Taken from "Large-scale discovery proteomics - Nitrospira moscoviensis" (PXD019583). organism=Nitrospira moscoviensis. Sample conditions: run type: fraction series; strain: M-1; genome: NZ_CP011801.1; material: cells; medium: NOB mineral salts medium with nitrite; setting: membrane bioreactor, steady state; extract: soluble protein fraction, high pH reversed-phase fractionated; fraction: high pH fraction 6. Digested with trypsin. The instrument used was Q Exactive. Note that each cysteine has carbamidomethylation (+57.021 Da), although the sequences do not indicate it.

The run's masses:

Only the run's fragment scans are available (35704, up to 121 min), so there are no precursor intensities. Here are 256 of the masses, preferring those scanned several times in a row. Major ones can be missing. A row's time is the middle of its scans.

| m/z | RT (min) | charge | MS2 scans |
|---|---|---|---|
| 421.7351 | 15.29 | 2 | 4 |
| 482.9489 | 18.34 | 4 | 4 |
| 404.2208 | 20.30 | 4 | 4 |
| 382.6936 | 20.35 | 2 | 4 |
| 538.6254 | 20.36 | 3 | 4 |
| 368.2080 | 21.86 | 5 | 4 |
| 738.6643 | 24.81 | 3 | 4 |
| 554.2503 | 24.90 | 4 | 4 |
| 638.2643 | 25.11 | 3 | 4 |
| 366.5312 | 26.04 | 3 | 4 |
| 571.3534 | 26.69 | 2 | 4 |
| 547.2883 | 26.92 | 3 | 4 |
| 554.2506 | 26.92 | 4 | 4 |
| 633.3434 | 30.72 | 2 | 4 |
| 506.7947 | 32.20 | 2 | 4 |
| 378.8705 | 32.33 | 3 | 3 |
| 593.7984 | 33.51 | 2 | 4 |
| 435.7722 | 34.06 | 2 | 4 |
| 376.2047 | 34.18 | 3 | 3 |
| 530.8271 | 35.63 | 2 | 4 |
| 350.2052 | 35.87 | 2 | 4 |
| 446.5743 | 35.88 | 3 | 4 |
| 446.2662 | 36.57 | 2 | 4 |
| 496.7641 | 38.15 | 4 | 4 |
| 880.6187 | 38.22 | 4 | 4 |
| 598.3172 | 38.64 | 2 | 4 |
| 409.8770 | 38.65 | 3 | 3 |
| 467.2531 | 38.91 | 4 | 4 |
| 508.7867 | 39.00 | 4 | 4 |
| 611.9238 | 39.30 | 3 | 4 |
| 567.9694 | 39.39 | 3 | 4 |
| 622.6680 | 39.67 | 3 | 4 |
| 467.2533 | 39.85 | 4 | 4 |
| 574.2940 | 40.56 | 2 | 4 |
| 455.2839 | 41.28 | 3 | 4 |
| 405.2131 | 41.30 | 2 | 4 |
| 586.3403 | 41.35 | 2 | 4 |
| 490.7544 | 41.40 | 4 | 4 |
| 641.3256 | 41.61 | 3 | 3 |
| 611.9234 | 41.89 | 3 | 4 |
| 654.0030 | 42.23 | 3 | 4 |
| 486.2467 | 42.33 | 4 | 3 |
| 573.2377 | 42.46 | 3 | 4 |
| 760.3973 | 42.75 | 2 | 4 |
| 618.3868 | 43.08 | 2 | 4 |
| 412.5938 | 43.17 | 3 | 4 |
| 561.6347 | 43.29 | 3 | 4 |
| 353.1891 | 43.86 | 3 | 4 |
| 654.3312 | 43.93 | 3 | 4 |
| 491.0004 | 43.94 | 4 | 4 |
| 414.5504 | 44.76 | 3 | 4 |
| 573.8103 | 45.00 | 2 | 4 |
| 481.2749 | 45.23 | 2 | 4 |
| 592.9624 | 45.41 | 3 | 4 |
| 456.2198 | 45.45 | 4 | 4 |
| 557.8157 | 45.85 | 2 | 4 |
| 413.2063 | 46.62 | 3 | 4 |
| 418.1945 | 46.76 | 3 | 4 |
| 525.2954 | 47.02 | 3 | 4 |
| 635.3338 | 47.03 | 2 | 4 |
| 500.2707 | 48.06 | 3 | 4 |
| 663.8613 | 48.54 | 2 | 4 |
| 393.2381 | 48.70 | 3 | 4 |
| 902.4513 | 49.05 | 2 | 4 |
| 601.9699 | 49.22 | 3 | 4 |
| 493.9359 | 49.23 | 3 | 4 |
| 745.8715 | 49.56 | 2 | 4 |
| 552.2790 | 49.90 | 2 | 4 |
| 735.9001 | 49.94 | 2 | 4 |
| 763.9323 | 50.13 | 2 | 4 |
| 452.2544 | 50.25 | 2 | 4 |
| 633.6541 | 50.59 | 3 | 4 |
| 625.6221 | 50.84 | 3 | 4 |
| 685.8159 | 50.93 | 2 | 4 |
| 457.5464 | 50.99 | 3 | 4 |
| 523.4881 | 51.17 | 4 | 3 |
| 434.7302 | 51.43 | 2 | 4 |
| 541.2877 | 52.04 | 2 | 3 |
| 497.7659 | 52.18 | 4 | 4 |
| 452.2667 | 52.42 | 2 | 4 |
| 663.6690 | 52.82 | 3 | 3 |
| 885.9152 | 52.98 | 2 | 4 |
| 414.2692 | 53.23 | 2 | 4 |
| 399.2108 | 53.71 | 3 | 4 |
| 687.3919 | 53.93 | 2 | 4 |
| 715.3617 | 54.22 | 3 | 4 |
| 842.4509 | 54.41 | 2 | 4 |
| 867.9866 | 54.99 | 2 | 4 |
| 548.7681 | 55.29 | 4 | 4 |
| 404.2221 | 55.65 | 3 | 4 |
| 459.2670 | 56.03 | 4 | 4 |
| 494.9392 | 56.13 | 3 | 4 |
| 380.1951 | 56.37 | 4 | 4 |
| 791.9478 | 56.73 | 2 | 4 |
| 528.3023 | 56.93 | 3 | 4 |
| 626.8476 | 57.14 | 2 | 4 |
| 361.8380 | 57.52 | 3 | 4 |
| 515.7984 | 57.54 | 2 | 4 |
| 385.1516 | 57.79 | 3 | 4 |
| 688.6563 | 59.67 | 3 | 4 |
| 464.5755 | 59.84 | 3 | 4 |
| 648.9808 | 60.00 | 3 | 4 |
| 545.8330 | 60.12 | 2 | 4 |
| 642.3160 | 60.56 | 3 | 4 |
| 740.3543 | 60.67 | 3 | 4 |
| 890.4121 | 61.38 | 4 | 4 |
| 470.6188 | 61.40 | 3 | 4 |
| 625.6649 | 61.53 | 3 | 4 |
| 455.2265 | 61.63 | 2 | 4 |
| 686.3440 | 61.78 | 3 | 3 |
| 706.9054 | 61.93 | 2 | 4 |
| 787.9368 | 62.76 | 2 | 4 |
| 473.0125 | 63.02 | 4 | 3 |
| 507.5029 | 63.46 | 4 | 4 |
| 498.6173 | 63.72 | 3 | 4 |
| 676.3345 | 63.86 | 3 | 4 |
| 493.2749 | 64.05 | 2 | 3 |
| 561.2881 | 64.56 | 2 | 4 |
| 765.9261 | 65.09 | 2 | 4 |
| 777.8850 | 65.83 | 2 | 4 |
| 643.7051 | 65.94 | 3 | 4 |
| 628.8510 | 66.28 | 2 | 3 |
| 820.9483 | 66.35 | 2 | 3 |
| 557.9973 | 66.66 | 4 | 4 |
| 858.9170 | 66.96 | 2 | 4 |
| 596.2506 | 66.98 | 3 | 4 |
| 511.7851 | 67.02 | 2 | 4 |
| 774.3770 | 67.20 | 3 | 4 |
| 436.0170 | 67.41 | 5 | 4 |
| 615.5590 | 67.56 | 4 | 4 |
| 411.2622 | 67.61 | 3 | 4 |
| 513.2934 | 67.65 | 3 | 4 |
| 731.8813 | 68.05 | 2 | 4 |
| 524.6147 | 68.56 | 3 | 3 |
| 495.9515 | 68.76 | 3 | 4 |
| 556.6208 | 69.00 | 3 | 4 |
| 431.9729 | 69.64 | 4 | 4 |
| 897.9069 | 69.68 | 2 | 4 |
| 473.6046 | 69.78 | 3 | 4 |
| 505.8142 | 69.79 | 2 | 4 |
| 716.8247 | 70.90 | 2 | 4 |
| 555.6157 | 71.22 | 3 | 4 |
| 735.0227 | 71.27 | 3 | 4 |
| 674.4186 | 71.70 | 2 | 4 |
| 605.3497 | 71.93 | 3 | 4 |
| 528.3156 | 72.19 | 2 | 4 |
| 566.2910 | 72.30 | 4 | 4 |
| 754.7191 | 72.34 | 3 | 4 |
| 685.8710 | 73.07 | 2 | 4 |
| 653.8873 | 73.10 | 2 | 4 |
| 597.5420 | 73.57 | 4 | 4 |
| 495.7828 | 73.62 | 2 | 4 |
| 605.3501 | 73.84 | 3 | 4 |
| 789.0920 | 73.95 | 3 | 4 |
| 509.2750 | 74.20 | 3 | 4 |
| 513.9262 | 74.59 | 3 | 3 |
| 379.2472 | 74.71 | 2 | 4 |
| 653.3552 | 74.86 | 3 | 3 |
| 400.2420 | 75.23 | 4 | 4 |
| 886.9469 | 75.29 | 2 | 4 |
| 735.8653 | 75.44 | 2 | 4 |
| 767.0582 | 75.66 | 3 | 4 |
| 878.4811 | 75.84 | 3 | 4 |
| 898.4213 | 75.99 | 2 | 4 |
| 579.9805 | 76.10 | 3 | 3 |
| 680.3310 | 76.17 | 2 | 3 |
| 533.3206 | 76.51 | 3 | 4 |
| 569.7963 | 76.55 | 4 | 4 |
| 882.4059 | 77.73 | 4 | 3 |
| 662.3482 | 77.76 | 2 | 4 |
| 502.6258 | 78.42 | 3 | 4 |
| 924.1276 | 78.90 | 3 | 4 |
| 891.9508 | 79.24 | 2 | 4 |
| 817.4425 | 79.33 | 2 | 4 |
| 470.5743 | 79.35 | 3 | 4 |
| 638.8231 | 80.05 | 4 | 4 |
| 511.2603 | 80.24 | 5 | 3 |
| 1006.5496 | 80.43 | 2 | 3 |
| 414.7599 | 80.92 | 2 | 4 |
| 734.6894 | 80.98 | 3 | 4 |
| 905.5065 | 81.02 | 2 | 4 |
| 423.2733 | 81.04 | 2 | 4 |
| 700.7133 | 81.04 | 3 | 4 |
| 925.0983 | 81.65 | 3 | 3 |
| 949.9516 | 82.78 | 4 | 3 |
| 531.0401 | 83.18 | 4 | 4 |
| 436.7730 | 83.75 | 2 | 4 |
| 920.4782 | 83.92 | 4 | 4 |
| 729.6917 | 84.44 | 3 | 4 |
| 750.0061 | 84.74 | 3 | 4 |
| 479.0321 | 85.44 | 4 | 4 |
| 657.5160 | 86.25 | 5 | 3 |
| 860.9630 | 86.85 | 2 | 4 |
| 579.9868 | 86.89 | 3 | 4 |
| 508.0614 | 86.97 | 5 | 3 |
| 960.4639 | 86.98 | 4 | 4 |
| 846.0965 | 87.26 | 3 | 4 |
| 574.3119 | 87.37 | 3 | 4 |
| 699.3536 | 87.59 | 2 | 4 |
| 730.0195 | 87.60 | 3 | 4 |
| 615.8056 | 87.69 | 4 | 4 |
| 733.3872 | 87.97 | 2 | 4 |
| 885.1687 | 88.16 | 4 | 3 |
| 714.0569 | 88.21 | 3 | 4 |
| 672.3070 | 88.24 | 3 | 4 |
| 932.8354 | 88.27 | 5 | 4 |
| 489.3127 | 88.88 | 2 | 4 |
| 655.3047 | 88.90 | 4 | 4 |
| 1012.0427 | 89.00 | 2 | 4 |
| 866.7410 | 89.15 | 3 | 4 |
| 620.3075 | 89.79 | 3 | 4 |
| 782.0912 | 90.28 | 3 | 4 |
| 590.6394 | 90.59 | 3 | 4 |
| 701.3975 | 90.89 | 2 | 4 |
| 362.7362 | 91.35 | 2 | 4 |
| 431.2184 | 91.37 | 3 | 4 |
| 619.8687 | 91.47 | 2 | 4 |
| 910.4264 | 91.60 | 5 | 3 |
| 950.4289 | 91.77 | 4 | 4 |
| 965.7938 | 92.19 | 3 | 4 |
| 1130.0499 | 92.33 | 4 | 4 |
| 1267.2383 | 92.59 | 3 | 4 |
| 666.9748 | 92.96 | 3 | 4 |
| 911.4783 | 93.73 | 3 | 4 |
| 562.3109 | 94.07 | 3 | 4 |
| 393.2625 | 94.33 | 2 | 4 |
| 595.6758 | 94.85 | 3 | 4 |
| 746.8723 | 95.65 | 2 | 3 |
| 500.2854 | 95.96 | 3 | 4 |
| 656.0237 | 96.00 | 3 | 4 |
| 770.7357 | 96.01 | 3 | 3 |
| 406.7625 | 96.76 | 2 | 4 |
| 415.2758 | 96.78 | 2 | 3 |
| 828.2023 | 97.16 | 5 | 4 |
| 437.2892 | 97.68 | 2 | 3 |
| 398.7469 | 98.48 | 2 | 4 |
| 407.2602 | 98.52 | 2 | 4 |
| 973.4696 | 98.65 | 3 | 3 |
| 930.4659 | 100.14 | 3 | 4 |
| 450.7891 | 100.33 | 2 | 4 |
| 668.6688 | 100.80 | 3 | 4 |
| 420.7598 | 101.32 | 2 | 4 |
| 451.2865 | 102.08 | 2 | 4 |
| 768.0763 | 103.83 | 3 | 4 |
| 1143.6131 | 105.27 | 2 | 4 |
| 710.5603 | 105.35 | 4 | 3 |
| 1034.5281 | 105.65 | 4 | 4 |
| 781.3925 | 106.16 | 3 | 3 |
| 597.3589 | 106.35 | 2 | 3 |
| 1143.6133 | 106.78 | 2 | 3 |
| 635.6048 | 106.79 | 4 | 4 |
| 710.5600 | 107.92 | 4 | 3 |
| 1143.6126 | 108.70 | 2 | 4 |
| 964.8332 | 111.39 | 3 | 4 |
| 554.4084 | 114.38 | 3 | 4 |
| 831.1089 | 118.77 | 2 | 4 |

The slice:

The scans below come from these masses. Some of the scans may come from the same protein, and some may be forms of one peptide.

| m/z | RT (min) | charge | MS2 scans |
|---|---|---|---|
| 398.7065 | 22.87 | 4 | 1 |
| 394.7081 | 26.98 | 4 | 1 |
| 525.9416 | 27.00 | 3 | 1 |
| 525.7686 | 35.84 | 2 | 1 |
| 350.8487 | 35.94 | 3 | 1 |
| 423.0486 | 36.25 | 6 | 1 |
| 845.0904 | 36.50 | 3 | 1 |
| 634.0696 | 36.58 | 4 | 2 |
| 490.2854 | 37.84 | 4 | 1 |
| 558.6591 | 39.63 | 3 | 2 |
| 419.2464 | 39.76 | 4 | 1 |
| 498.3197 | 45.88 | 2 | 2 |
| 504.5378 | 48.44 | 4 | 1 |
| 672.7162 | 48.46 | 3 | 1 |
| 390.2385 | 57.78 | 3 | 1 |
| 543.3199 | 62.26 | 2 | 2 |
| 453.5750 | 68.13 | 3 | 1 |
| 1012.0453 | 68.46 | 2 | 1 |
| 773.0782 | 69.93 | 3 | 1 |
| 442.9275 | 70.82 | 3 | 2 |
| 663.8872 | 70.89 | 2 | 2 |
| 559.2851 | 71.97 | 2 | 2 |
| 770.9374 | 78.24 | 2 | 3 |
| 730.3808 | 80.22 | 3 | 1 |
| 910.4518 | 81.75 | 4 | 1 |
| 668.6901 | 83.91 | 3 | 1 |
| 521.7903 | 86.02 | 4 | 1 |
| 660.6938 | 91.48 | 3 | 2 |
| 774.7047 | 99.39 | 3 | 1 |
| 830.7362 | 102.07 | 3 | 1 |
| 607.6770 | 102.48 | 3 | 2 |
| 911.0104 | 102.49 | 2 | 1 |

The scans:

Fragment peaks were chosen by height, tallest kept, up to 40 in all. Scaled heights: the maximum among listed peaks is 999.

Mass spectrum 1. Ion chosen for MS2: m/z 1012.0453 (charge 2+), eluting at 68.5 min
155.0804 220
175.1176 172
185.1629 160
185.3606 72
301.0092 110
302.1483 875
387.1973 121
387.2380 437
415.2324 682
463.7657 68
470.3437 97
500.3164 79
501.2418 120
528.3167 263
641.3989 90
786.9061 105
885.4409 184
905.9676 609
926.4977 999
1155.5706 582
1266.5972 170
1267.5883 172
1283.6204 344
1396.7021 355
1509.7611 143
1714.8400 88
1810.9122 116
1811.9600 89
Peptide matches:
- IVPGFIIQGGDPLSKNPDR	probable
Fragment assignments:
* 155.0804 = internal PG
* 175.1176 = y1
* 185.1629 = a2
* 302.1483 = internal PGF
* 387.1973 = y3
* 415.2324 = internal PGFI
* 501.2418 = y4
* 528.3167 = internal PGFII
* 905.9676 = y17²⁺
* 926.4977 = y8
* 1155.5706 = y11
* 1266.5972 = y12-NH3
* 1283.6204 = y12
* 1396.7021 = y13
* 1509.7611 = y14
* 1810.9122 = y17

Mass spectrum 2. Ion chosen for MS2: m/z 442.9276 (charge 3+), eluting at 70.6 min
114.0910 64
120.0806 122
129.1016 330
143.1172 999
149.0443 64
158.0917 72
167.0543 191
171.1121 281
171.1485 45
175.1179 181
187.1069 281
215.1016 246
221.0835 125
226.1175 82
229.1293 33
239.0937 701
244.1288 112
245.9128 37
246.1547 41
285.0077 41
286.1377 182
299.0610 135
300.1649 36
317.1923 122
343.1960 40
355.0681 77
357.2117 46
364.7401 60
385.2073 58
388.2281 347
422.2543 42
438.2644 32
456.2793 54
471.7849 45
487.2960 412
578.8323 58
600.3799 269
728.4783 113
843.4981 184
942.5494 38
Peptide matches:
- GLDVVDKIVAAAR	secure
Fragment assignments:
* 143.1172 = a2
* 158.0917 = y1-NH3
* 171.1121 = b2
* 175.1179 = y1
* 187.1069 = internal DV-CO
* 215.1016 = internal DV
* 229.1293 = y2-NH3
* 244.1288 = internal DK
* 246.1547 = y2
* 286.1377 = b3
* 300.1649 = y3-NH3
* 317.1923 = y3
* 343.1960 = internal VDK
* 357.2117 = a4
* 364.7401 = y7²⁺
* 385.2073 = b4
* 388.2281 = y4
* 422.2543 = y8²⁺
* 456.2793 = internal VDKI
* 471.7849 = y9²⁺
* 487.2960 = y5
* 578.8323 = y11²⁺
* 600.3799 = y6
* 728.4783 = y7
* 843.4981 = y8

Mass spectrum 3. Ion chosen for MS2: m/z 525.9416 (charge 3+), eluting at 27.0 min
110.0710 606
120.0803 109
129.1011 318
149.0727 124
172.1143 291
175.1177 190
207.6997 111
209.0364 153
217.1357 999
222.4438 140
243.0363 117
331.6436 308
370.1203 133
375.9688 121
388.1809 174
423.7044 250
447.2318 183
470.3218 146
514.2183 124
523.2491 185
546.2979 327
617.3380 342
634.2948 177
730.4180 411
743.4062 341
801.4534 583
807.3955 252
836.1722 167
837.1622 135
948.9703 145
Peptide matches:
- MQHAGHIALAVNSAR	secure
Fragment assignments:
* 110.0710 = imm(H)
* 175.1177 = y1
* 331.6436 = b6²⁺
* 388.1809 = b7²⁺
* 423.7044 = b8²⁺
* 447.2318 = y4
* 546.2979 = y5
* 617.3380 = y6
* 730.4180 = y7
* 801.4534 = y8

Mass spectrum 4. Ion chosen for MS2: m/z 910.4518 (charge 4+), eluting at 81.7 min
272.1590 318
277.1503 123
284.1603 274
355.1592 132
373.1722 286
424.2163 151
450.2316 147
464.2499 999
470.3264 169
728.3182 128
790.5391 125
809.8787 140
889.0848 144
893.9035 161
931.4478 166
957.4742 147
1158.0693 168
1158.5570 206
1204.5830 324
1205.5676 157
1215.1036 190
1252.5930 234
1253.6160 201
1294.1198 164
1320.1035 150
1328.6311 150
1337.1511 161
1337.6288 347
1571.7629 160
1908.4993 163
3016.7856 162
Peptide matches: none found

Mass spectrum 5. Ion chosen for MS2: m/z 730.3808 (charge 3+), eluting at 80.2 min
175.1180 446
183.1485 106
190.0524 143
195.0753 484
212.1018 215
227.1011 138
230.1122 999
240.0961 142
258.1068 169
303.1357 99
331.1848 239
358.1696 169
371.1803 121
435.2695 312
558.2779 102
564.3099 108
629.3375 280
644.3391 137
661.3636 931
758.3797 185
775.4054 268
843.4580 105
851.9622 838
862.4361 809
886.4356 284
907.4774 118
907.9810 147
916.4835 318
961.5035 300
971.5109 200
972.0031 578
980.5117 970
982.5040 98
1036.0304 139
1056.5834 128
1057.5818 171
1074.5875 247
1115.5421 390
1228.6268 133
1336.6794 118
Peptide matches:
- TQQEPIRFDIVSNPEFLR	secure
Fragment assignments:
* 175.1180 = y1
* 212.1018 = b2-H2O
* 227.1011 = internal EP
* 230.1122 = b2
* 240.0961 = internal QE-H2O
* 258.1068 = internal QE
* 331.1848 = y5²⁺
* 358.1696 = b3
* 435.2695 = y3
* 558.2779 = b9²⁺
* 564.3099 = y4
* 629.3375 = internal PIRFD
* 644.3391 = y5-NH3
* 661.3636 = y5
* 758.3797 = y6-NH3
* 775.4054 = y6
* 851.9622 = y14²⁺
* 862.4361 = y7
* 907.4774 = y15-H2O²⁺
* 907.9810 = y15-H2O²⁺ 13C
* 916.4835 = y15²⁺
* 961.5035 = y8
* 971.5109 = y16-H2O²⁺
* 972.0031 = y16-NH3²⁺
* 980.5117 = y16²⁺
* 982.5040 = b8-H2O
* 1036.0304 = y17-NH3²⁺
* 1056.5834 = y9-H2O
* 1074.5875 = y9
* 1115.5421 = b9
* 1228.6268 = b10
* 1336.6794 = y11

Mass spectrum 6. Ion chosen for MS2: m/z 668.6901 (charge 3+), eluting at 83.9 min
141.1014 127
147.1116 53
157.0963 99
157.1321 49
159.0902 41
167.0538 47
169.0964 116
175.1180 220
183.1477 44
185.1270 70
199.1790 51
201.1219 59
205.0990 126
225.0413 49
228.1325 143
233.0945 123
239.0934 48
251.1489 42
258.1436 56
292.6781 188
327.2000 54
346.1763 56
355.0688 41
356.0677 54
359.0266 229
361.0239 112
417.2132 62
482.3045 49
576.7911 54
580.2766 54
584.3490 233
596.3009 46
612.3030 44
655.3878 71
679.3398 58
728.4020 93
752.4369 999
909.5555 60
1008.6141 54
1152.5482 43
Peptide matches:
- GIGAAWTNVERHGRVPQR	uncertain
Fragment assignments:
* 159.0902 = imm(W)
* 175.1180 = y1
* 228.1325 = b3
* 655.3878 = y5

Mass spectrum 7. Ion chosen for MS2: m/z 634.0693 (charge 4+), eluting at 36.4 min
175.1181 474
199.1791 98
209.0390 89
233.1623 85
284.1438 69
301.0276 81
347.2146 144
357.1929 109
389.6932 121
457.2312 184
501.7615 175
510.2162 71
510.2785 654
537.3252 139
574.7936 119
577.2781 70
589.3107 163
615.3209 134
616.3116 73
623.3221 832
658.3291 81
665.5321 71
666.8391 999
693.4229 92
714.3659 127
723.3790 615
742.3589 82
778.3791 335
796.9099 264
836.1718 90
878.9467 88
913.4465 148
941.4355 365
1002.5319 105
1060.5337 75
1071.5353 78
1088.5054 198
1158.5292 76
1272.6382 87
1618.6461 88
Peptide matches:
- TLHGTGGPGYFLSPEPNDRPHKR	secure
Fragment assignments:
* 175.1181 = y1
* 284.1438 = b6²⁺
* 347.2146 = y5²⁺
* 389.6932 = b9²⁺
* 501.7615 = y8-NH3²⁺
* 510.2785 = y8²⁺
* 537.3252 = y4
* 574.7936 = y9²⁺
* 623.3221 = y10²⁺
* 658.3291 = y11-NH3²⁺
* 666.8391 = y11²⁺
* 693.4229 = y5
* 714.3659 = y12-H2O²⁺
* 723.3790 = y12²⁺
* 778.3791 = b9
* 796.9099 = y13²⁺
* 913.4465 = a10
* 941.4355 = b10
* 1088.5054 = b11

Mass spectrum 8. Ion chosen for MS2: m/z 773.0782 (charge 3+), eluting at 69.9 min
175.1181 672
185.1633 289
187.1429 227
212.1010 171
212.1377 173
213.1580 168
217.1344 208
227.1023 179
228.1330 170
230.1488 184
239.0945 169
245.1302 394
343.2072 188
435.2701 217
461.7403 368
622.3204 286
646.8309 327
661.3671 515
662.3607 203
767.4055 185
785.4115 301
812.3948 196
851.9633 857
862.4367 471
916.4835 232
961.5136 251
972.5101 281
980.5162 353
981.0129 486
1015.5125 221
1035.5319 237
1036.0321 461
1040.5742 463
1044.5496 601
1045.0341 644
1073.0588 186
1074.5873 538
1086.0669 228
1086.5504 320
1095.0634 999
Against scan 5, the neutral mass is about 128.09 Da heavier. Recurring here: scan 5's y3, y5, y7, y8, y9, y14²⁺, y15²⁺ and y16²⁺. Moved by the same mass, divided by the ion's charge: scan 5's b9²⁺ to 622.3204 (b10²⁺ here).
Peptide matches:
- KTQQEPIRFDIVSNPEFLR	secure
Fragment assignments:
* 175.1181 = y1
* 185.1633 = internal IV-CO
* 212.1010 = internal NP
* 212.1377 = b2-H2O
* 213.1580 = internal IV
* 227.1023 = internal EP
* 230.1488 = b2
* 435.2701 = y3
* 622.3204 = b10²⁺
* 661.3671 = y5
* 767.4055 = prec-NH3³⁺
* 851.9633 = y14²⁺
* 862.4367 = y7
* 916.4835 = y15²⁺
* 961.5136 = y8
* 980.5162 = y16²⁺
* 981.0129 = y16²⁺ 13C
* 1015.5125 = b17²⁺
* 1035.5319 = y17-H2O²⁺
* 1036.0321 = y17-NH3²⁺
* 1044.5496 = y17²⁺
* 1074.5873 = y9
* 1086.0669 = y18-H2O²⁺
* 1086.5504 = y18-NH3²⁺
* 1095.0634 = y18²⁺

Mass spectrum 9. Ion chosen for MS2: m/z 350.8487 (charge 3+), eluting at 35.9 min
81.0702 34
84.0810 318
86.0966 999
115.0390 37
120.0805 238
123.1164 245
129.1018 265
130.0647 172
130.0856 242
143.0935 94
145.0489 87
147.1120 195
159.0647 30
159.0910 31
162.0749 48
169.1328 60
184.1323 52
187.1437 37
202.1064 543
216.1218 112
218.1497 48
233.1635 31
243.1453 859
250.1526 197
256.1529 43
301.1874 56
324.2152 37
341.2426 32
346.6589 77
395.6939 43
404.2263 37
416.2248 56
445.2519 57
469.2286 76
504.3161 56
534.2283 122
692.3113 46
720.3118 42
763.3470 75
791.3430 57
Peptide matches:
- IFDRDWAK	secure
Fragment assignments:
* 84.0810 = imm(K-NH3)
* 86.0966 = imm(L/I)
* 120.0805 = imm(F)
* 129.1018 = y1-H2O
* 130.0856 = y1-NH3
* 147.1120 = y1
* 159.0910 = imm(W)
* 218.1497 = y2
* 233.1635 = a2
* 243.1453 = b2-H2O
* 395.6939 = y6²⁺
* 404.2263 = y3
* 469.2286 = y7²⁺
* 534.2283 = internal FDRD

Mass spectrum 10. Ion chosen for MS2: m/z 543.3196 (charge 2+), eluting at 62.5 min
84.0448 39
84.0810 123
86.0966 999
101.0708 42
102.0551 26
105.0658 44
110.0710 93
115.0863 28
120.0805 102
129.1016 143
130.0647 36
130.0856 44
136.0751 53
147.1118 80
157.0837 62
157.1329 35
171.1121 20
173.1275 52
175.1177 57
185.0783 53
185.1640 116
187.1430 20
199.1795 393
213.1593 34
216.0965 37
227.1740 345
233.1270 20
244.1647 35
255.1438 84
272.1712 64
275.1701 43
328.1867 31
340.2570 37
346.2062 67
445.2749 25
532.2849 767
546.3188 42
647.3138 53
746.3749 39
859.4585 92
Peptide matches:
- LLLVDPYPR	secure
Fragment assignments:
* 86.0966 = imm(L/I)
* 136.0751 = imm(Y)
* 175.1177 = y1
* 185.1640 = internal LV-CO
* 199.1795 = a2
* 213.1593 = internal LV
* 227.1740 = b2
* 255.1438 = y2-NH3
* 272.1712 = y2
* 328.1867 = internal LVD
* 340.2570 = b3
* 532.2849 = y4
* 647.3138 = y5
* 746.3749 = y6
* 859.4585 = y7

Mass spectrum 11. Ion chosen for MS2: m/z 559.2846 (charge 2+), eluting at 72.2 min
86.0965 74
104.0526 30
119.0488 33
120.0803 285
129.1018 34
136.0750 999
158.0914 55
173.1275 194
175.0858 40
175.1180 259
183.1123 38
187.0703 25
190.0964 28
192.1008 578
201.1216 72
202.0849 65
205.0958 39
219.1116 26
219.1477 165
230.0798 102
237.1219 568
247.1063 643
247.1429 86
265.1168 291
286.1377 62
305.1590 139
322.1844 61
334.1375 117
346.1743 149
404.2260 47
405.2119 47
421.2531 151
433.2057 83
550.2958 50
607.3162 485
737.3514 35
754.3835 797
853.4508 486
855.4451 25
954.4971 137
Peptide matches:
- YTVFGEVFR	secure
Fragment assignments:
* 120.0803 = imm(F)
* 136.0750 = imm(Y)
* 158.0914 = y1-NH3
* 173.1275 = internal TV-CO
* 175.1180 = y1
* 183.1123 = internal TV-H2O
* 187.0703 = internal GE
* 201.1216 = internal TV
* 205.0958 = internal FG
* 219.1477 = internal VF-CO
* 237.1219 = a2
* 247.1063 = b2-H2O
* 247.1429 = internal VF
* 265.1168 = b2
* 286.1377 = internal GEV
* 305.1590 = y2-NH3
* 322.1844 = y2
* 334.1375 = internal FGE
* 346.1743 = b3-H2O
* 404.2260 = y3-NH3
* 405.2119 = internal TVFG
* 421.2531 = y3
* 433.2057 = internal VFGE
* 550.2958 = y4
* 607.3162 = y5
* 737.3514 = y6-NH3
* 754.3835 = y6
* 853.4508 = y7
* 954.4971 = y8

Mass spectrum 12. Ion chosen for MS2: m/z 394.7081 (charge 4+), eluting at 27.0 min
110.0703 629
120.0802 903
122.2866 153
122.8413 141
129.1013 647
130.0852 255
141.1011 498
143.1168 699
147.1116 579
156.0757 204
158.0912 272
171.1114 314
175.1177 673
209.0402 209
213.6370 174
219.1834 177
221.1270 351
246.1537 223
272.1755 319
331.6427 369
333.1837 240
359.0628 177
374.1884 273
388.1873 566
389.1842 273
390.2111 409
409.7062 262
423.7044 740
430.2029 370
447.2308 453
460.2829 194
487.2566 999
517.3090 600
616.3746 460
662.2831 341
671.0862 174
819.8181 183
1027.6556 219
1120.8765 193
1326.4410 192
Same neutral mass as scan 3, in a different charge state and at about the same time. Shared peaks include scan 3's b6²⁺, b7²⁺, b8²⁺, y1 and y4.
Peptide matches:
- MQHAGHIALAVNSAR	secure
Fragment assignments:
* 110.0703 = imm(H)
* 158.0912 = y1-NH3
* 175.1177 = y1
* 246.1537 = y2
* 331.6427 = b6²⁺
* 333.1837 = y3
* 388.1873 = b7²⁺
* 390.2111 = prec-H2O⁴⁺
* 423.7044 = b8²⁺
* 430.2029 = y4-NH3
* 447.2308 = y4
* 517.3090 = y10-H2O²⁺
* 662.2831 = b6

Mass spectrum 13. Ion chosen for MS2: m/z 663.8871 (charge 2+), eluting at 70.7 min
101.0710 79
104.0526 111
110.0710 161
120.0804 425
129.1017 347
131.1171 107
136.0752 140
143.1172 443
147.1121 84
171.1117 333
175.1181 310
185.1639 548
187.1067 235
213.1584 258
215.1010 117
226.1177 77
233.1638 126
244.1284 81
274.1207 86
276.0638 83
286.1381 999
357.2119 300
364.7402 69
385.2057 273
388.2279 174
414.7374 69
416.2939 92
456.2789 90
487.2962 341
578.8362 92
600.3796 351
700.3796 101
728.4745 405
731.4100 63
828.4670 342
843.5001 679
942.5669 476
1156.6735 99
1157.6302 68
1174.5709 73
Same neutral mass as scan 2, at another charge and at about the same time. The peaks in common include that scan's y1, y4, y5, y6, y7, y7²⁺, y8 and y11²⁺.
Peptide matches:
- GLDVVDKIVAAAR	secure
Fragment assignments:
* 143.1172 = a2
* 171.1117 = b2
* 175.1181 = y1
* 185.1639 = internal IV-CO
* 187.1067 = internal DV-CO
* 213.1584 = internal IV
* 215.1010 = internal DV
* 244.1284 = internal DK
* 286.1381 = b3
* 357.2119 = a4
* 364.7402 = y7²⁺
* 385.2057 = b4
* 388.2279 = y4
* 456.2789 = internal VDKI
* 487.2962 = y5
* 578.8362 = y11²⁺
* 600.3796 = y6
* 728.4745 = y7
* 843.5001 = y8
* 942.5669 = y9

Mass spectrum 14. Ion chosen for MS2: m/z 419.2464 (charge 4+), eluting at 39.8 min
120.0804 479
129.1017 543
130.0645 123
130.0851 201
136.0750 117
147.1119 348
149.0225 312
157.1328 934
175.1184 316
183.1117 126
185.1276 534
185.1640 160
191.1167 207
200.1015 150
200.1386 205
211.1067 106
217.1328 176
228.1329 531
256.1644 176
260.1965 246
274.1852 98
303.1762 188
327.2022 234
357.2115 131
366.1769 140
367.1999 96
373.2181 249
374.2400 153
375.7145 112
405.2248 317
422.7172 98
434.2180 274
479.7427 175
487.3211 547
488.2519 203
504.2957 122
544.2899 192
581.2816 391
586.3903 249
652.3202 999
Peptide matches:
- LDHKPAAQNLVLNIK	secure
Fragment assignments:
* 129.1017 = y1-H2O
* 130.0851 = y1-NH3
* 147.1119 = y1
* 211.1067 = b2-H2O
* 260.1965 = y2
* 327.2022 = internal NLV
* 357.2115 = y3-NH3
* 366.1769 = b3
* 367.1999 = b7²⁺
* 374.2400 = y3
* 422.7172 = b8-NH3²⁺
* 479.7427 = b9-NH3²⁺
* 487.3211 = y4
* 488.2519 = b9²⁺
* 586.3903 = y5

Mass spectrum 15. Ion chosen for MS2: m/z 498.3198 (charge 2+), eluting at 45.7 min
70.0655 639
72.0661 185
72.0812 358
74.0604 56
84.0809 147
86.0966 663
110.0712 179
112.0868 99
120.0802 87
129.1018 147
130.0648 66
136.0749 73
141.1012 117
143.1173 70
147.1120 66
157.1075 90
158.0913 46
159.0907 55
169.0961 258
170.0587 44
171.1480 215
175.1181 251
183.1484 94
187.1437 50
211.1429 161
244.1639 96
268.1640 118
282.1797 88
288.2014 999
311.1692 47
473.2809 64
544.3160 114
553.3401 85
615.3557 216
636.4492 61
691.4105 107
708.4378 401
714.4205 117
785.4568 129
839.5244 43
Peptide matches:
- RPLLLDLR	probable
Fragment assignments:
* 70.0655 = imm(P)
* 86.0966 = imm(L/I)
* 112.0868 = imm(R-NH3)
* 157.1075 = y1-H2O
* 158.0913 = y1-NH3
* 175.1181 = y1
* 183.1484 = internal PL-CO
* 211.1429 = internal PL
* 288.2014 = y2
* 691.4105 = b6-NH3
* 708.4378 = b6
* 839.5244 = y7

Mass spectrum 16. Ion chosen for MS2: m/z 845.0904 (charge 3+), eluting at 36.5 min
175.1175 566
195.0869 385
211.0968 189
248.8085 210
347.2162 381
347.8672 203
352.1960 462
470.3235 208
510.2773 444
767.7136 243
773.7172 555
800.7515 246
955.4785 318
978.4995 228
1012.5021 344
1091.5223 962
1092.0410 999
Same neutral mass as scan 7, at another charge and at about the same time. Shared peaks include scan 7's y1, y5²⁺ and y8²⁺.
Peptide matches:
- TLHGTGGPGYFLSPEPNDRPHKR	probable
Fragment assignments:
* 175.1175 = y1
* 195.0869 = internal HG
* 347.2162 = y5²⁺
* 352.1960 = b3
* 510.2773 = y8²⁺
* 773.7172 = y21³⁺
* 955.4785 = y16²⁺
* 1012.5021 = y18²⁺
* 1091.5223 = y20²⁺

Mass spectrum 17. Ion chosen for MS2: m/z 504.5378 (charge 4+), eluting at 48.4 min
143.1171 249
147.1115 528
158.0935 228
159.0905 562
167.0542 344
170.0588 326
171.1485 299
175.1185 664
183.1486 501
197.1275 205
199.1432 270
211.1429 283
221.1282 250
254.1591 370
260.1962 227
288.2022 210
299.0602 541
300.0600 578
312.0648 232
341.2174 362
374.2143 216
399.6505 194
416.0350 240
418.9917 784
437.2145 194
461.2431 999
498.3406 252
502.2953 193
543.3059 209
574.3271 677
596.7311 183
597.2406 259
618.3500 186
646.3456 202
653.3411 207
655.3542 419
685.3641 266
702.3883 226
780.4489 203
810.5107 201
Peptide matches:
- VAHEIKNPLTPIQLSAQR	probable
Fragment assignments:
* 143.1171 = a2
* 158.0935 = y1-NH3
* 175.1185 = y1
* 374.2143 = y3
* 437.2145 = b4
* 461.2431 = y4
* 543.3059 = b10-H2O²⁺
* 574.3271 = y5
* 685.3641 = y6-NH3
* 702.3883 = y6

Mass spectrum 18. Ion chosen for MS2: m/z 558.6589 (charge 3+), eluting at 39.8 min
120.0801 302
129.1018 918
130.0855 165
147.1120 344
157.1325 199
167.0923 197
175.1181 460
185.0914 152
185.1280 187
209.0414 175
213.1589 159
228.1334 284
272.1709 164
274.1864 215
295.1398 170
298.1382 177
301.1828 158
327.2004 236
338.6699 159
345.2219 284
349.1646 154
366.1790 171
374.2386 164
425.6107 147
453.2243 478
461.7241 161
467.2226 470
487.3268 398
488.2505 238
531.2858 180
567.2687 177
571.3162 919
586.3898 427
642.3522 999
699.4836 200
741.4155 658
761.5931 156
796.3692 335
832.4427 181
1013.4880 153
Same neutral mass as scan 14, at another charge and at about the same time. The peaks in common include scan 14's b3, b9²⁺, y1, y3, y4 and y5.
Peptide matches:
- LDHKPAAQNLVLNIK	probable
Fragment assignments:
* 129.1018 = y1-H2O
* 130.0855 = y1-NH3
* 147.1120 = y1
* 327.2004 = internal NLV
* 366.1790 = b3
* 374.2386 = y3
* 487.3268 = y4
* 488.2505 = b9²⁺
* 586.3898 = y5
* 642.3522 = b12-NH3²⁺
* 699.4836 = y6

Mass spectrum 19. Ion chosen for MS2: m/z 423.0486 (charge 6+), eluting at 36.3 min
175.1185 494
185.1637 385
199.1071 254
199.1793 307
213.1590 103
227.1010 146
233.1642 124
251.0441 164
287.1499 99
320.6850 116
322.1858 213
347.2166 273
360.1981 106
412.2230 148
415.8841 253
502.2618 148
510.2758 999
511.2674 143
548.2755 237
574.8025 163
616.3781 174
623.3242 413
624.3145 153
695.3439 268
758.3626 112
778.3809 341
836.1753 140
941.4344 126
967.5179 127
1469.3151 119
Same neutral mass as scan 7, in a different charge state and at about the same time. The peaks in common include scan 7's b9, b10, y1, y5²⁺, y9²⁺ and y10²⁺.
Peptide matches:
- TLHGTGGPGYFLSPEPNDRPHKR	probable
Fragment assignments:
* 175.1185 = y1
* 199.1071 = internal PE-CO
* 227.1010 = internal PE
* 347.2166 = y5²⁺
* 415.8841 = y10³⁺
* 574.8025 = y9²⁺
* 623.3242 = y10²⁺
* 624.3145 = b7
* 778.3809 = b9
* 941.4344 = b10

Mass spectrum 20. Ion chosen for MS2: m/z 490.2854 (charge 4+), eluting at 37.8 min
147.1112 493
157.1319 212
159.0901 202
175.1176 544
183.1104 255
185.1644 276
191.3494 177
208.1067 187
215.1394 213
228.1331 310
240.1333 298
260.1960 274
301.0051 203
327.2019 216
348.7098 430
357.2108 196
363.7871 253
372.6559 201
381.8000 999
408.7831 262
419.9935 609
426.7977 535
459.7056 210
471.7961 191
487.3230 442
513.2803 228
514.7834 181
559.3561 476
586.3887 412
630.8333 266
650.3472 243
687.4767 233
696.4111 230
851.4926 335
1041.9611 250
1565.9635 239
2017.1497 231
Against scan 14, the neutral mass is about 284.16 Da heavier. The peaks in common include that scan's y1, y2, y4 and y5. Shifted by that mass: that scan's b3 to 650.3472 (b5 here).
Peptide matches:
- QRLDHKPAAQNLVLNIK	probable
Fragment assignments:
* 147.1112 = y1
* 260.1960 = y2
* 357.2108 = y3-NH3
* 487.3230 = y4
* 513.2803 = b4
* 586.3887 = y5
* 650.3472 = b5

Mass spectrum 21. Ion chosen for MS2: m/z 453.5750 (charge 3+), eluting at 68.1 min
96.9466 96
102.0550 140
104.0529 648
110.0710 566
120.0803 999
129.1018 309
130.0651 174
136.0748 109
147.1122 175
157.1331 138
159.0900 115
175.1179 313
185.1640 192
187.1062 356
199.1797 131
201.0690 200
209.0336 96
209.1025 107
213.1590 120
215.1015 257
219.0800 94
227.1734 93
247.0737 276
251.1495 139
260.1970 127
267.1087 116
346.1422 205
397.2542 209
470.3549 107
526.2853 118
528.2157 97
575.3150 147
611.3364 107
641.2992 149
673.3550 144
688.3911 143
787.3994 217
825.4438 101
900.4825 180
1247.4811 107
Peptide matches:
- MDVIINFEHLK	secure
Fragment assignments:
* 102.0550 = imm(E)
* 104.0529 = imm(M)
* 110.0710 = imm(H)
* 120.0803 = imm(F)
* 129.1018 = y1-H2O
* 147.1122 = y1
* 185.1640 = internal VI-CO
* 187.1062 = internal DV-CO
* 199.1797 = internal II-CO
* 213.1590 = internal VI
* 215.1015 = internal DV
* 219.0800 = a2
* 227.1734 = internal II
* 247.0737 = b2
* 251.1495 = internal HL
* 260.1970 = y2
* 267.1087 = internal EH
* 346.1422 = b3
* 397.2542 = y3
* 528.2157 = internal NFEH
* 673.3550 = y5
* 787.3994 = y6
* 900.4825 = y7

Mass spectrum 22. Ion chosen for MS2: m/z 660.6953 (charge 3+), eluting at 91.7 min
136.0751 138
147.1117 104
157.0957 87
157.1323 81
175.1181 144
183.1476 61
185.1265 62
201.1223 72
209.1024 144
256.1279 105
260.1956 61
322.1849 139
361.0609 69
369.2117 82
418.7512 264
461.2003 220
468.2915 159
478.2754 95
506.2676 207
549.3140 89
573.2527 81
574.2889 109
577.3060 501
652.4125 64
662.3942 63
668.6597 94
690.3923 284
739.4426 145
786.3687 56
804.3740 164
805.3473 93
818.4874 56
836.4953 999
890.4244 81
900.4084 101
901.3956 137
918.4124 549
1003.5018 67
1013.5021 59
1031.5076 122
Peptide matches:
- LPTFDTENLIPSALHAIK	secure
Fragment assignments:
* 147.1117 = y1
* 157.1323 = internal AL-CO
* 183.1476 = a2
* 185.1265 = internal AL
* 209.1024 = internal HA
* 256.1279 = internal PSA
* 260.1956 = y2
* 322.1849 = internal ALH
* 369.2117 = internal IPSA
* 418.7512 = y8²⁺
* 461.2003 = internal PTFD
* 468.2915 = y4
* 506.2676 = internal PSALH
* 574.2889 = b5
* 577.3060 = internal PSALHA
* 652.4125 = y6
* 739.4426 = y7
* 786.3687 = b7-H2O
* 804.3740 = b7
* 818.4874 = y8-H2O
* 836.4953 = y8
* 890.4244 = a8
* 900.4084 = b8-H2O
* 901.3956 = b8-NH3
* 918.4124 = b8
* 1003.5018 = a9
* 1031.5076 = b9

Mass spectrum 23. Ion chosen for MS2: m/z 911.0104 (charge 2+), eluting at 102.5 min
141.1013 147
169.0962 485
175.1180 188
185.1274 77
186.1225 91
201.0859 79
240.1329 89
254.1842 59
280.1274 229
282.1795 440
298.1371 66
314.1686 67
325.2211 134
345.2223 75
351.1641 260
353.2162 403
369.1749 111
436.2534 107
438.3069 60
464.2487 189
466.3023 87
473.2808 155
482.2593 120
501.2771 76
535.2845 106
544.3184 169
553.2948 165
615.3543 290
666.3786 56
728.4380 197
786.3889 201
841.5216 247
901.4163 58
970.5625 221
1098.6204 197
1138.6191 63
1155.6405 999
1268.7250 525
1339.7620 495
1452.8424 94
Peptide matches:
- EAPALALGQELLAAGAAVR	secure
Fragment assignments:
* 141.1013 = internal AP-CO
* 169.0962 = internal AP
* 175.1180 = y1
* 185.1274 = internal AL
* 201.0859 = b2
* 240.1329 = internal APA
* 280.1274 = b3-H2O
* 282.1795 = internal PAL
* 298.1371 = b3
* 345.2223 = y3
* 351.1641 = b4-H2O
* 353.2162 = internal APAL
* 369.1749 = b4
* 464.2487 = b5-H2O
* 466.3023 = internal PALAL
* 473.2808 = y5
* 482.2593 = b5
* 535.2845 = b6-H2O
* 544.3184 = y6
* 553.2948 = b6
* 615.3543 = y7
* 666.3786 = b7
* 728.4380 = y8
* 841.5216 = y9
* 970.5625 = y10
* 1098.6204 = y11
* 1138.6191 = y12-NH3
* 1155.6405 = y12
* 1268.7250 = y13
* 1339.7620 = y14
* 1452.8424 = y15

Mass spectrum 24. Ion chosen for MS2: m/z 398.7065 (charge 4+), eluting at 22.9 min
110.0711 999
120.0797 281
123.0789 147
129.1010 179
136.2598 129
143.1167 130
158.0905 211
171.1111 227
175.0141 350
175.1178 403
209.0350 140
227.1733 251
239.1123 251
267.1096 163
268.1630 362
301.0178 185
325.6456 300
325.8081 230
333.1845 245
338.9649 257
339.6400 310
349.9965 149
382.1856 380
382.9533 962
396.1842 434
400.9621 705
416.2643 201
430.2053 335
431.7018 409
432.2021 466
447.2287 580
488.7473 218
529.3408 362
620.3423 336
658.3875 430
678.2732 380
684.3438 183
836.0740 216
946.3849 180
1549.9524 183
Compared with scan 12, the neutral mass is about 15.99 Da heavier. Shared peaks include scan 12's y1, y3 and y4. Moved by the same mass, divided by the ion's charge: scan 12's b6 to 678.2732, b6²⁺ to 339.6400, b7²⁺ to 396.1842, b8²⁺ to 431.7018.
Peptide matches:
- M[Oxidation]QHAGHIALAVNSAR	probable
Fragment assignments:
* 110.0711 = imm(H)
* 158.0905 = y1-NH3
* 175.1178 = y1
* 333.1845 = y3
* 339.6400 = b6²⁺
* 396.1842 = b7²⁺
* 430.2053 = y4-NH3
* 431.7018 = b8²⁺
* 447.2287 = y4
* 678.2732 = b6

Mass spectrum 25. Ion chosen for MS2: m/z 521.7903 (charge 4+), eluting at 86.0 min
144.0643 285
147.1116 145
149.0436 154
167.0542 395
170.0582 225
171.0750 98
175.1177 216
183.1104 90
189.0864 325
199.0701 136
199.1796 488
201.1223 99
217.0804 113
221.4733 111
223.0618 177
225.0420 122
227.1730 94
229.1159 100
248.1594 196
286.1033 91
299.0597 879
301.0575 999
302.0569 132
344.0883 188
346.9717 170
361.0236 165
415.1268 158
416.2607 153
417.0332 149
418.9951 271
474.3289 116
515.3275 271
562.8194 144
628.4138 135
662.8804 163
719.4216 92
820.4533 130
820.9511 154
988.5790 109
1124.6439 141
Peptide matches:
- IIDTSDLTVHELRDLLTK selected as M+2	probable
Fragment assignments:
* 147.1116 = y1
* 199.1796 = a2
* 227.1730 = b2
* 248.1594 = y2
* 474.3289 = y4
* 562.8194 = y9²⁺
* 662.8804 = y11²⁺
* 719.4216 = y12²⁺
* 820.4533 = y14²⁺
* 820.9511 = y14²⁺ 13C
* 1124.6439 = y9

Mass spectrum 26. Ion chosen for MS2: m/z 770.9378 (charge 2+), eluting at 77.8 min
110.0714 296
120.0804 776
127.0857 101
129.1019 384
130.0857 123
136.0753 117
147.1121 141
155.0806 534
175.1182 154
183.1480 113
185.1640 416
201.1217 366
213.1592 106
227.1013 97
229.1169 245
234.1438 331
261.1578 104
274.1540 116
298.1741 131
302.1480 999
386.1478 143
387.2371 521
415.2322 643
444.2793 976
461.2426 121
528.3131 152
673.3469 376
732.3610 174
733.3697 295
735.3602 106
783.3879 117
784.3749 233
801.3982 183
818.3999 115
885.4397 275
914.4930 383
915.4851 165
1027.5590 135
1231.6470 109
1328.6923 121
Against scan 1, the neutral mass is about 482.21 Da lighter. Shifted by that mass: scan 1's y8 to 444.2793 (y4 here), y11 to 673.3469 (y7 here), y12 to 801.3982 (y8 here), y13 to 914.4930 (y9 here), y14 to 1027.5590 (y10 here).
Peptide matches:
- IVPGFIIQGGDPLSK	secure
Fragment assignments:
* 120.0804 = imm(F)
* 127.0857 = internal PG-CO
* 129.1019 = y1-H2O
* 130.0857 = y1-NH3
* 147.1121 = y1
* 155.0806 = internal PG
* 185.1640 = a2
* 201.1217 = internal LS
* 213.1592 = b2
* 234.1438 = y2
* 261.1578 = internal FI
* 298.1741 = internal PLS
* 302.1480 = internal PGF
* 415.2322 = internal PGFI
* 444.2793 = y4
* 528.3131 = internal PGFII
* 673.3469 = y7
* 783.3879 = y8-H2O
* 784.3749 = y8-NH3
* 801.3982 = y8
* 914.4930 = y9
* 1027.5590 = y10
* 1231.6470 = y12
* 1328.6923 = y13

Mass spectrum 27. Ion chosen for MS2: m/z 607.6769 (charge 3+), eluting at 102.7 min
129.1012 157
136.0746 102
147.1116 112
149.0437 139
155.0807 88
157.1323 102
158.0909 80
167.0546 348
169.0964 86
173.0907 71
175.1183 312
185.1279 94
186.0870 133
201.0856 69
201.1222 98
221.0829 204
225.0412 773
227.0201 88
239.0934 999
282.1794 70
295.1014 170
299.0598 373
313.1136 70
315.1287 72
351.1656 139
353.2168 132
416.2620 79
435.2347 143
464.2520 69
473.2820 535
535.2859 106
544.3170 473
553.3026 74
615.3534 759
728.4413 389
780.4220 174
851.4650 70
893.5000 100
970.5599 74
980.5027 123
Same neutral mass as scan 23, at another charge and at about the same time. Recurring here: that scan's b2, b6, y1, y5, y6, y7, y8 and y10.
Peptide matches:
- EAPALALGQELLAAGAAVR	secure
Fragment assignments:
* 157.1323 = internal AL-CO
* 158.0909 = y1-NH3
* 169.0964 = internal AP
* 173.0907 = a2
* 175.1183 = y1
* 185.1279 = internal AL
* 186.0870 = internal GQ
* 201.0856 = b2
* 282.1794 = internal PAL
* 315.1287 = internal GQE
* 351.1656 = b4-H2O
* 353.2168 = internal APAL
* 416.2620 = y4
* 464.2520 = b5-H2O
* 473.2820 = y5
* 535.2859 = b6-H2O
* 544.3170 = y6
* 553.3026 = b6
* 615.3534 = y7
* 728.4413 = y8
* 851.4650 = b9
* 970.5599 = y10
* 980.5027 = b10

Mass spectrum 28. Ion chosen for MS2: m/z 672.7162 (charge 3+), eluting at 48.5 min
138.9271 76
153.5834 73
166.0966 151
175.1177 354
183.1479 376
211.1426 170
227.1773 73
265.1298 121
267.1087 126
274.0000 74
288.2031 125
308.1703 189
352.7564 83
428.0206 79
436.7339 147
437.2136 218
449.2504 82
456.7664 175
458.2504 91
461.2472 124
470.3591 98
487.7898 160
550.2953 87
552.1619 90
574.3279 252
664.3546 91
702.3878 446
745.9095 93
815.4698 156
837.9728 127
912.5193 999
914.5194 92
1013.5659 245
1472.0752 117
Peptide matches:
- VAHEIKNPLTPIQLSAQR selected as M+1	secure
Fragment assignments:
* 175.1177 = y1
* 183.1479 = internal PL-CO
* 211.1426 = internal PL
* 267.1087 = internal HE
* 308.1703 = b3
* 436.7339 = b8-NH3²⁺
* 437.2136 = b4
* 456.7664 = y8²⁺
* 461.2472 = y4
* 550.2953 = b5
* 574.3279 = y5
* 702.3878 = y6
* 815.4698 = y7
* 912.5193 = y8
* 1013.5659 = y9

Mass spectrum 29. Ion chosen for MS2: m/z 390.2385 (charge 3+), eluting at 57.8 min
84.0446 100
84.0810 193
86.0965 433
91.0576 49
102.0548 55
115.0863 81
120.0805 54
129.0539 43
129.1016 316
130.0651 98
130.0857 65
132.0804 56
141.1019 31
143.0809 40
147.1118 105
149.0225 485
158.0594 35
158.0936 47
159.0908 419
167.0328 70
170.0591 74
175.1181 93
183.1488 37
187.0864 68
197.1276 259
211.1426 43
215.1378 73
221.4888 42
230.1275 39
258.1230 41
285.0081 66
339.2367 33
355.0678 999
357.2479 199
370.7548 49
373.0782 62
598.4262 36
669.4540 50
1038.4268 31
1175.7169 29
Peptide matches:
- ELWAALKPLK	secure
Fragment assignments:
* 84.0446 = imm(E-H2O)
* 84.0810 = imm(K-NH3)
* 86.0965 = imm(L/I)
* 102.0548 = a1
* 129.1016 = y1-H2O
* 130.0857 = y1-NH3
* 147.1118 = y1
* 159.0908 = imm(W)
* 215.1378 = a2
* 339.2367 = y3-H2O
* 357.2479 = y3
* 370.7548 = y7²⁺
* 598.4262 = y5
* 669.4540 = y6

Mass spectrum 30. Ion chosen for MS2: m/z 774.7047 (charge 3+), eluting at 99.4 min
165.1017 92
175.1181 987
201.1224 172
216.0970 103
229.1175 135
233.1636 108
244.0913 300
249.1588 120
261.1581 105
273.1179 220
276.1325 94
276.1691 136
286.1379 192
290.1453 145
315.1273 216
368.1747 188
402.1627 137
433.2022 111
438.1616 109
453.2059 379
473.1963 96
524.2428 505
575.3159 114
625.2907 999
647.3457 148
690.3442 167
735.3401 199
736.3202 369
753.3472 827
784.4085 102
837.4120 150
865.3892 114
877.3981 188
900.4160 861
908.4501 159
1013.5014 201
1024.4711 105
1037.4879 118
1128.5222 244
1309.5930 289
Peptide matches:
- SANEAFKEFGLDLFQTAYDR	secure
Fragment assignments:
* 175.1181 = y1
* 201.1224 = internal LD-CO
* 216.0970 = internal NE-CO
* 229.1175 = internal LD
* 233.1636 = internal LF-CO
* 244.0913 = internal NE
* 261.1581 = internal LF
* 273.1179 = b3
* 276.1325 = internal FQ
* 276.1691 = internal FK
* 286.1379 = internal GLD
* 290.1453 = y2
* 315.1273 = internal ANE
* 368.1747 = y6-H2O²⁺
* 402.1627 = b4
* 433.2022 = internal FGLD
* 453.2059 = y3
* 473.1963 = b5
* 524.2428 = y4
* 625.2907 = y5
* 735.3401 = y6-H2O
* 736.3202 = y6-NH3
* 753.3472 = y6
* 877.3981 = b8
* 900.4160 = y7
* 1013.5014 = y8
* 1024.4711 = b9
* 1128.5222 = y9
* 1309.5930 = b12

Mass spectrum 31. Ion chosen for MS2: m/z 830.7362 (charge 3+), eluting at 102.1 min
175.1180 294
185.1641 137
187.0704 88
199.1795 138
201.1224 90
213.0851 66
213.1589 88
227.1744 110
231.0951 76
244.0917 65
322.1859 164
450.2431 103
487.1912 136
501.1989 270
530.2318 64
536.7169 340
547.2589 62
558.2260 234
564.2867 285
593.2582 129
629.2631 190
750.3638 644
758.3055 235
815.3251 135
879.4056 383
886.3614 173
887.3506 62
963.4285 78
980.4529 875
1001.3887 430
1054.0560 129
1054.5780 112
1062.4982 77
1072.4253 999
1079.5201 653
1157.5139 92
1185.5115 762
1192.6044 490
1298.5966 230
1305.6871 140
Peptide matches:
- DAYHAAEGADALIIVTEWNQFR	secure
Fragment assignments:
* 175.1180 = y1
* 185.1641 = internal IV-CO
* 187.0704 = b2
* 199.1795 = internal LI-CO
* 201.1224 = internal VT
* 213.0851 = internal TE-H2O
* 213.1589 = internal IV
* 227.1744 = internal LI
* 231.0951 = internal TE
* 244.0917 = internal GAD
* 322.1859 = y2
* 450.2431 = y3
* 487.1912 = b4
* 501.1989 = b10²⁺
* 530.2318 = a5
* 536.7169 = b11²⁺
* 547.2589 = y4-NH3
* 558.2260 = b5
* 564.2867 = y4
* 593.2582 = b12²⁺
* 629.2631 = b6
* 750.3638 = y5
* 758.3055 = b7
* 815.3251 = b8
* 879.4056 = y6
* 886.3614 = b9
* 963.4285 = y7-NH3
* 980.4529 = y7
* 1001.3887 = b10
* 1062.4982 = y8-NH3
* 1072.4253 = b11
* 1079.5201 = y8
* 1157.5139 = a12
* 1185.5115 = b12
* 1192.6044 = y9
* 1298.5966 = b13
* 1305.6871 = y10

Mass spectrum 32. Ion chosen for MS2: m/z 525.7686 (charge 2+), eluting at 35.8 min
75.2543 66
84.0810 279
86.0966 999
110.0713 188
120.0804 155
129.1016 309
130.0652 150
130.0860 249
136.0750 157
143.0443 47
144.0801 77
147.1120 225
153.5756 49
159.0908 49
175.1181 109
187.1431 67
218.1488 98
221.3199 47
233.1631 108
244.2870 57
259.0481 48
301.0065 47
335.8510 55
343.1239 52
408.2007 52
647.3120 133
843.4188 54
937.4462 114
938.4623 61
Peptide matches:
- IFDRDWAK	secure
Fragment assignments:
* 84.0810 = imm(K-NH3)
* 86.0966 = imm(L/I)
* 120.0804 = imm(F)
* 129.1016 = y1-H2O
* 130.0860 = y1-NH3
* 147.1120 = y1
* 159.0908 = imm(W)
* 218.1488 = y2
* 233.1631 = a2
* 408.2007 = b6-H2O²⁺
* 647.3120 = b5
* 937.4462 = y7

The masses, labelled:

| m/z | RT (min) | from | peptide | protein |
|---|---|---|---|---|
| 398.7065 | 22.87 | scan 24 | M[Oxidation]QHAGHIALAVNSAR | histidine kinase (A0A0K2G9B4) |
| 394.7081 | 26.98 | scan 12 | MQHAGHIALAVNSAR | histidine kinase (A0A0K2G9B4) |
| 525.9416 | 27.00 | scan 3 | MQHAGHIALAVNSAR | histidine kinase (A0A0K2G9B4) |
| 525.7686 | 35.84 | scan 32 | IFDRDWAK | Radical SAM (Modular protein) (A0A0K2G7C9) |
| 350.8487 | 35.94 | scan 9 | IFDRDWAK | Radical SAM (Modular protein) (A0A0K2G7C9) |
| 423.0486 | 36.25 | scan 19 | TLHGTGGPGYFLSPEPNDRPHKR | ppiC |
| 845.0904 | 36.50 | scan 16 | TLHGTGGPGYFLSPEPNDRPHKR | ppiC |
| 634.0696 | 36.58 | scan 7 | TLHGTGGPGYFLSPEPNDRPHKR | ppiC |
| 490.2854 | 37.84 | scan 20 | QRLDHKPAAQNLVLNIK | Radical SAM (Modular protein) (A0A0K2G7C9) |
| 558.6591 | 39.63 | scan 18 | LDHKPAAQNLVLNIK | Radical SAM (Modular protein) (A0A0K2G7C9) |
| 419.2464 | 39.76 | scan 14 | LDHKPAAQNLVLNIK | Radical SAM (Modular protein) (A0A0K2G7C9) |
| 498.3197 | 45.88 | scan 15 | RPLLLDLR | udg |
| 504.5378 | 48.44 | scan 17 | VAHEIKNPLTPIQLSAQR | histidine kinase (A0A0K2G9B4) |
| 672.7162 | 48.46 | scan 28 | VAHEIKNPLTPIQLSAQR selected as M+1 | histidine kinase (A0A0K2G9B4) |
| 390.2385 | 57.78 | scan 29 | ELWAALKPLK | Radical SAM (Modular protein) (A0A0K2G7C9) |
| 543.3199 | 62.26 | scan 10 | LLLVDPYPR | Radical SAM (Modular protein) (A0A0K2G7C9) |
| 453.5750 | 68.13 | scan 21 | MDVIINFEHLK | Radical SAM (Modular protein) (A0A0K2G7C9) |
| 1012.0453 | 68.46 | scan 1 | IVPGFIIQGGDPLSKNPDR | ppiC |
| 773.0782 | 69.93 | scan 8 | KTQQEPIRFDIVSNPEFLR | udg |
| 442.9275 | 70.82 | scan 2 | GLDVVDKIVAAAR | ppiC |
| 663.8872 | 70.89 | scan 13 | GLDVVDKIVAAAR | ppiC |
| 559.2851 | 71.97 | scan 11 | YTVFGEVFR | ppiC |
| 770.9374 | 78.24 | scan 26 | IVPGFIIQGGDPLSK | ppiC |
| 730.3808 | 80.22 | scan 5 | TQQEPIRFDIVSNPEFLR | udg |
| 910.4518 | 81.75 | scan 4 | unlabelled | - |
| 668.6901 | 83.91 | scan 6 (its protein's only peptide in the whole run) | GIGAAWTNVERHGRVPQR (only a guess) | Uncharacterized protein (A0A0K2GDT0), if the peptide is right (rests on one peptide) |
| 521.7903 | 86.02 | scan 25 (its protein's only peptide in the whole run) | IIDTSDLTVHELRDLLTK selected as M+2 | Uncharacterized protein (A0A0K2G9N9) (rests on one peptide) |
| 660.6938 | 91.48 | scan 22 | LPTFDTENLIPSALHAIK | Radical SAM (Modular protein) (A0A0K2G7C9) |
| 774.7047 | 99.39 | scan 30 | SANEAFKEFGLDLFQTAYDR | histidine kinase (A0A0K2G9B4) |
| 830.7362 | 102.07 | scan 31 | DAYHAAEGADALIIVTEWNQFR | udg |
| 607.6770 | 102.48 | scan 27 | EAPALALGQELLAAGAAVR | udg |
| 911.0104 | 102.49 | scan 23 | EAPALALGQELLAAGAAVR | udg |

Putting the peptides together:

- Scans 1, 2, 7, 11, 13, 16, 19 and 26: 5 peptides of Peptidyl-prolyl cis-trans isomerase (ppiC, A0A0K2GG93). These scans cover residues 69-110 and 149-170 of its 188 residues.
- Scans 3, 12, 17, 24, 28 and 30: 3 peptides of histidine kinase (NITMOv2_1112, A0A0K2G9B4). These scans cover residues 173-187, 474-493 and 560-577 of its 769 residues.
- Scans 5, 8, 15, 23, 27 and 31: 5 peptides of UDP-glucose 6-dehydrogenase (udg, A0A0K2GIT0). These scans cover residues 136-154, 331-349, 371-392 and 405-412 of its 438 residues.
- Scans 9, 10, 14, 18, 20, 21, 22, 29 and 32: 7 peptides of Radical SAM (Modular protein) (NITMOv2_0404, A0A0K2G7C9). These scans cover residues 23-31, 277-286, 408-415, 498-532 and 571-581 of its 637 residues.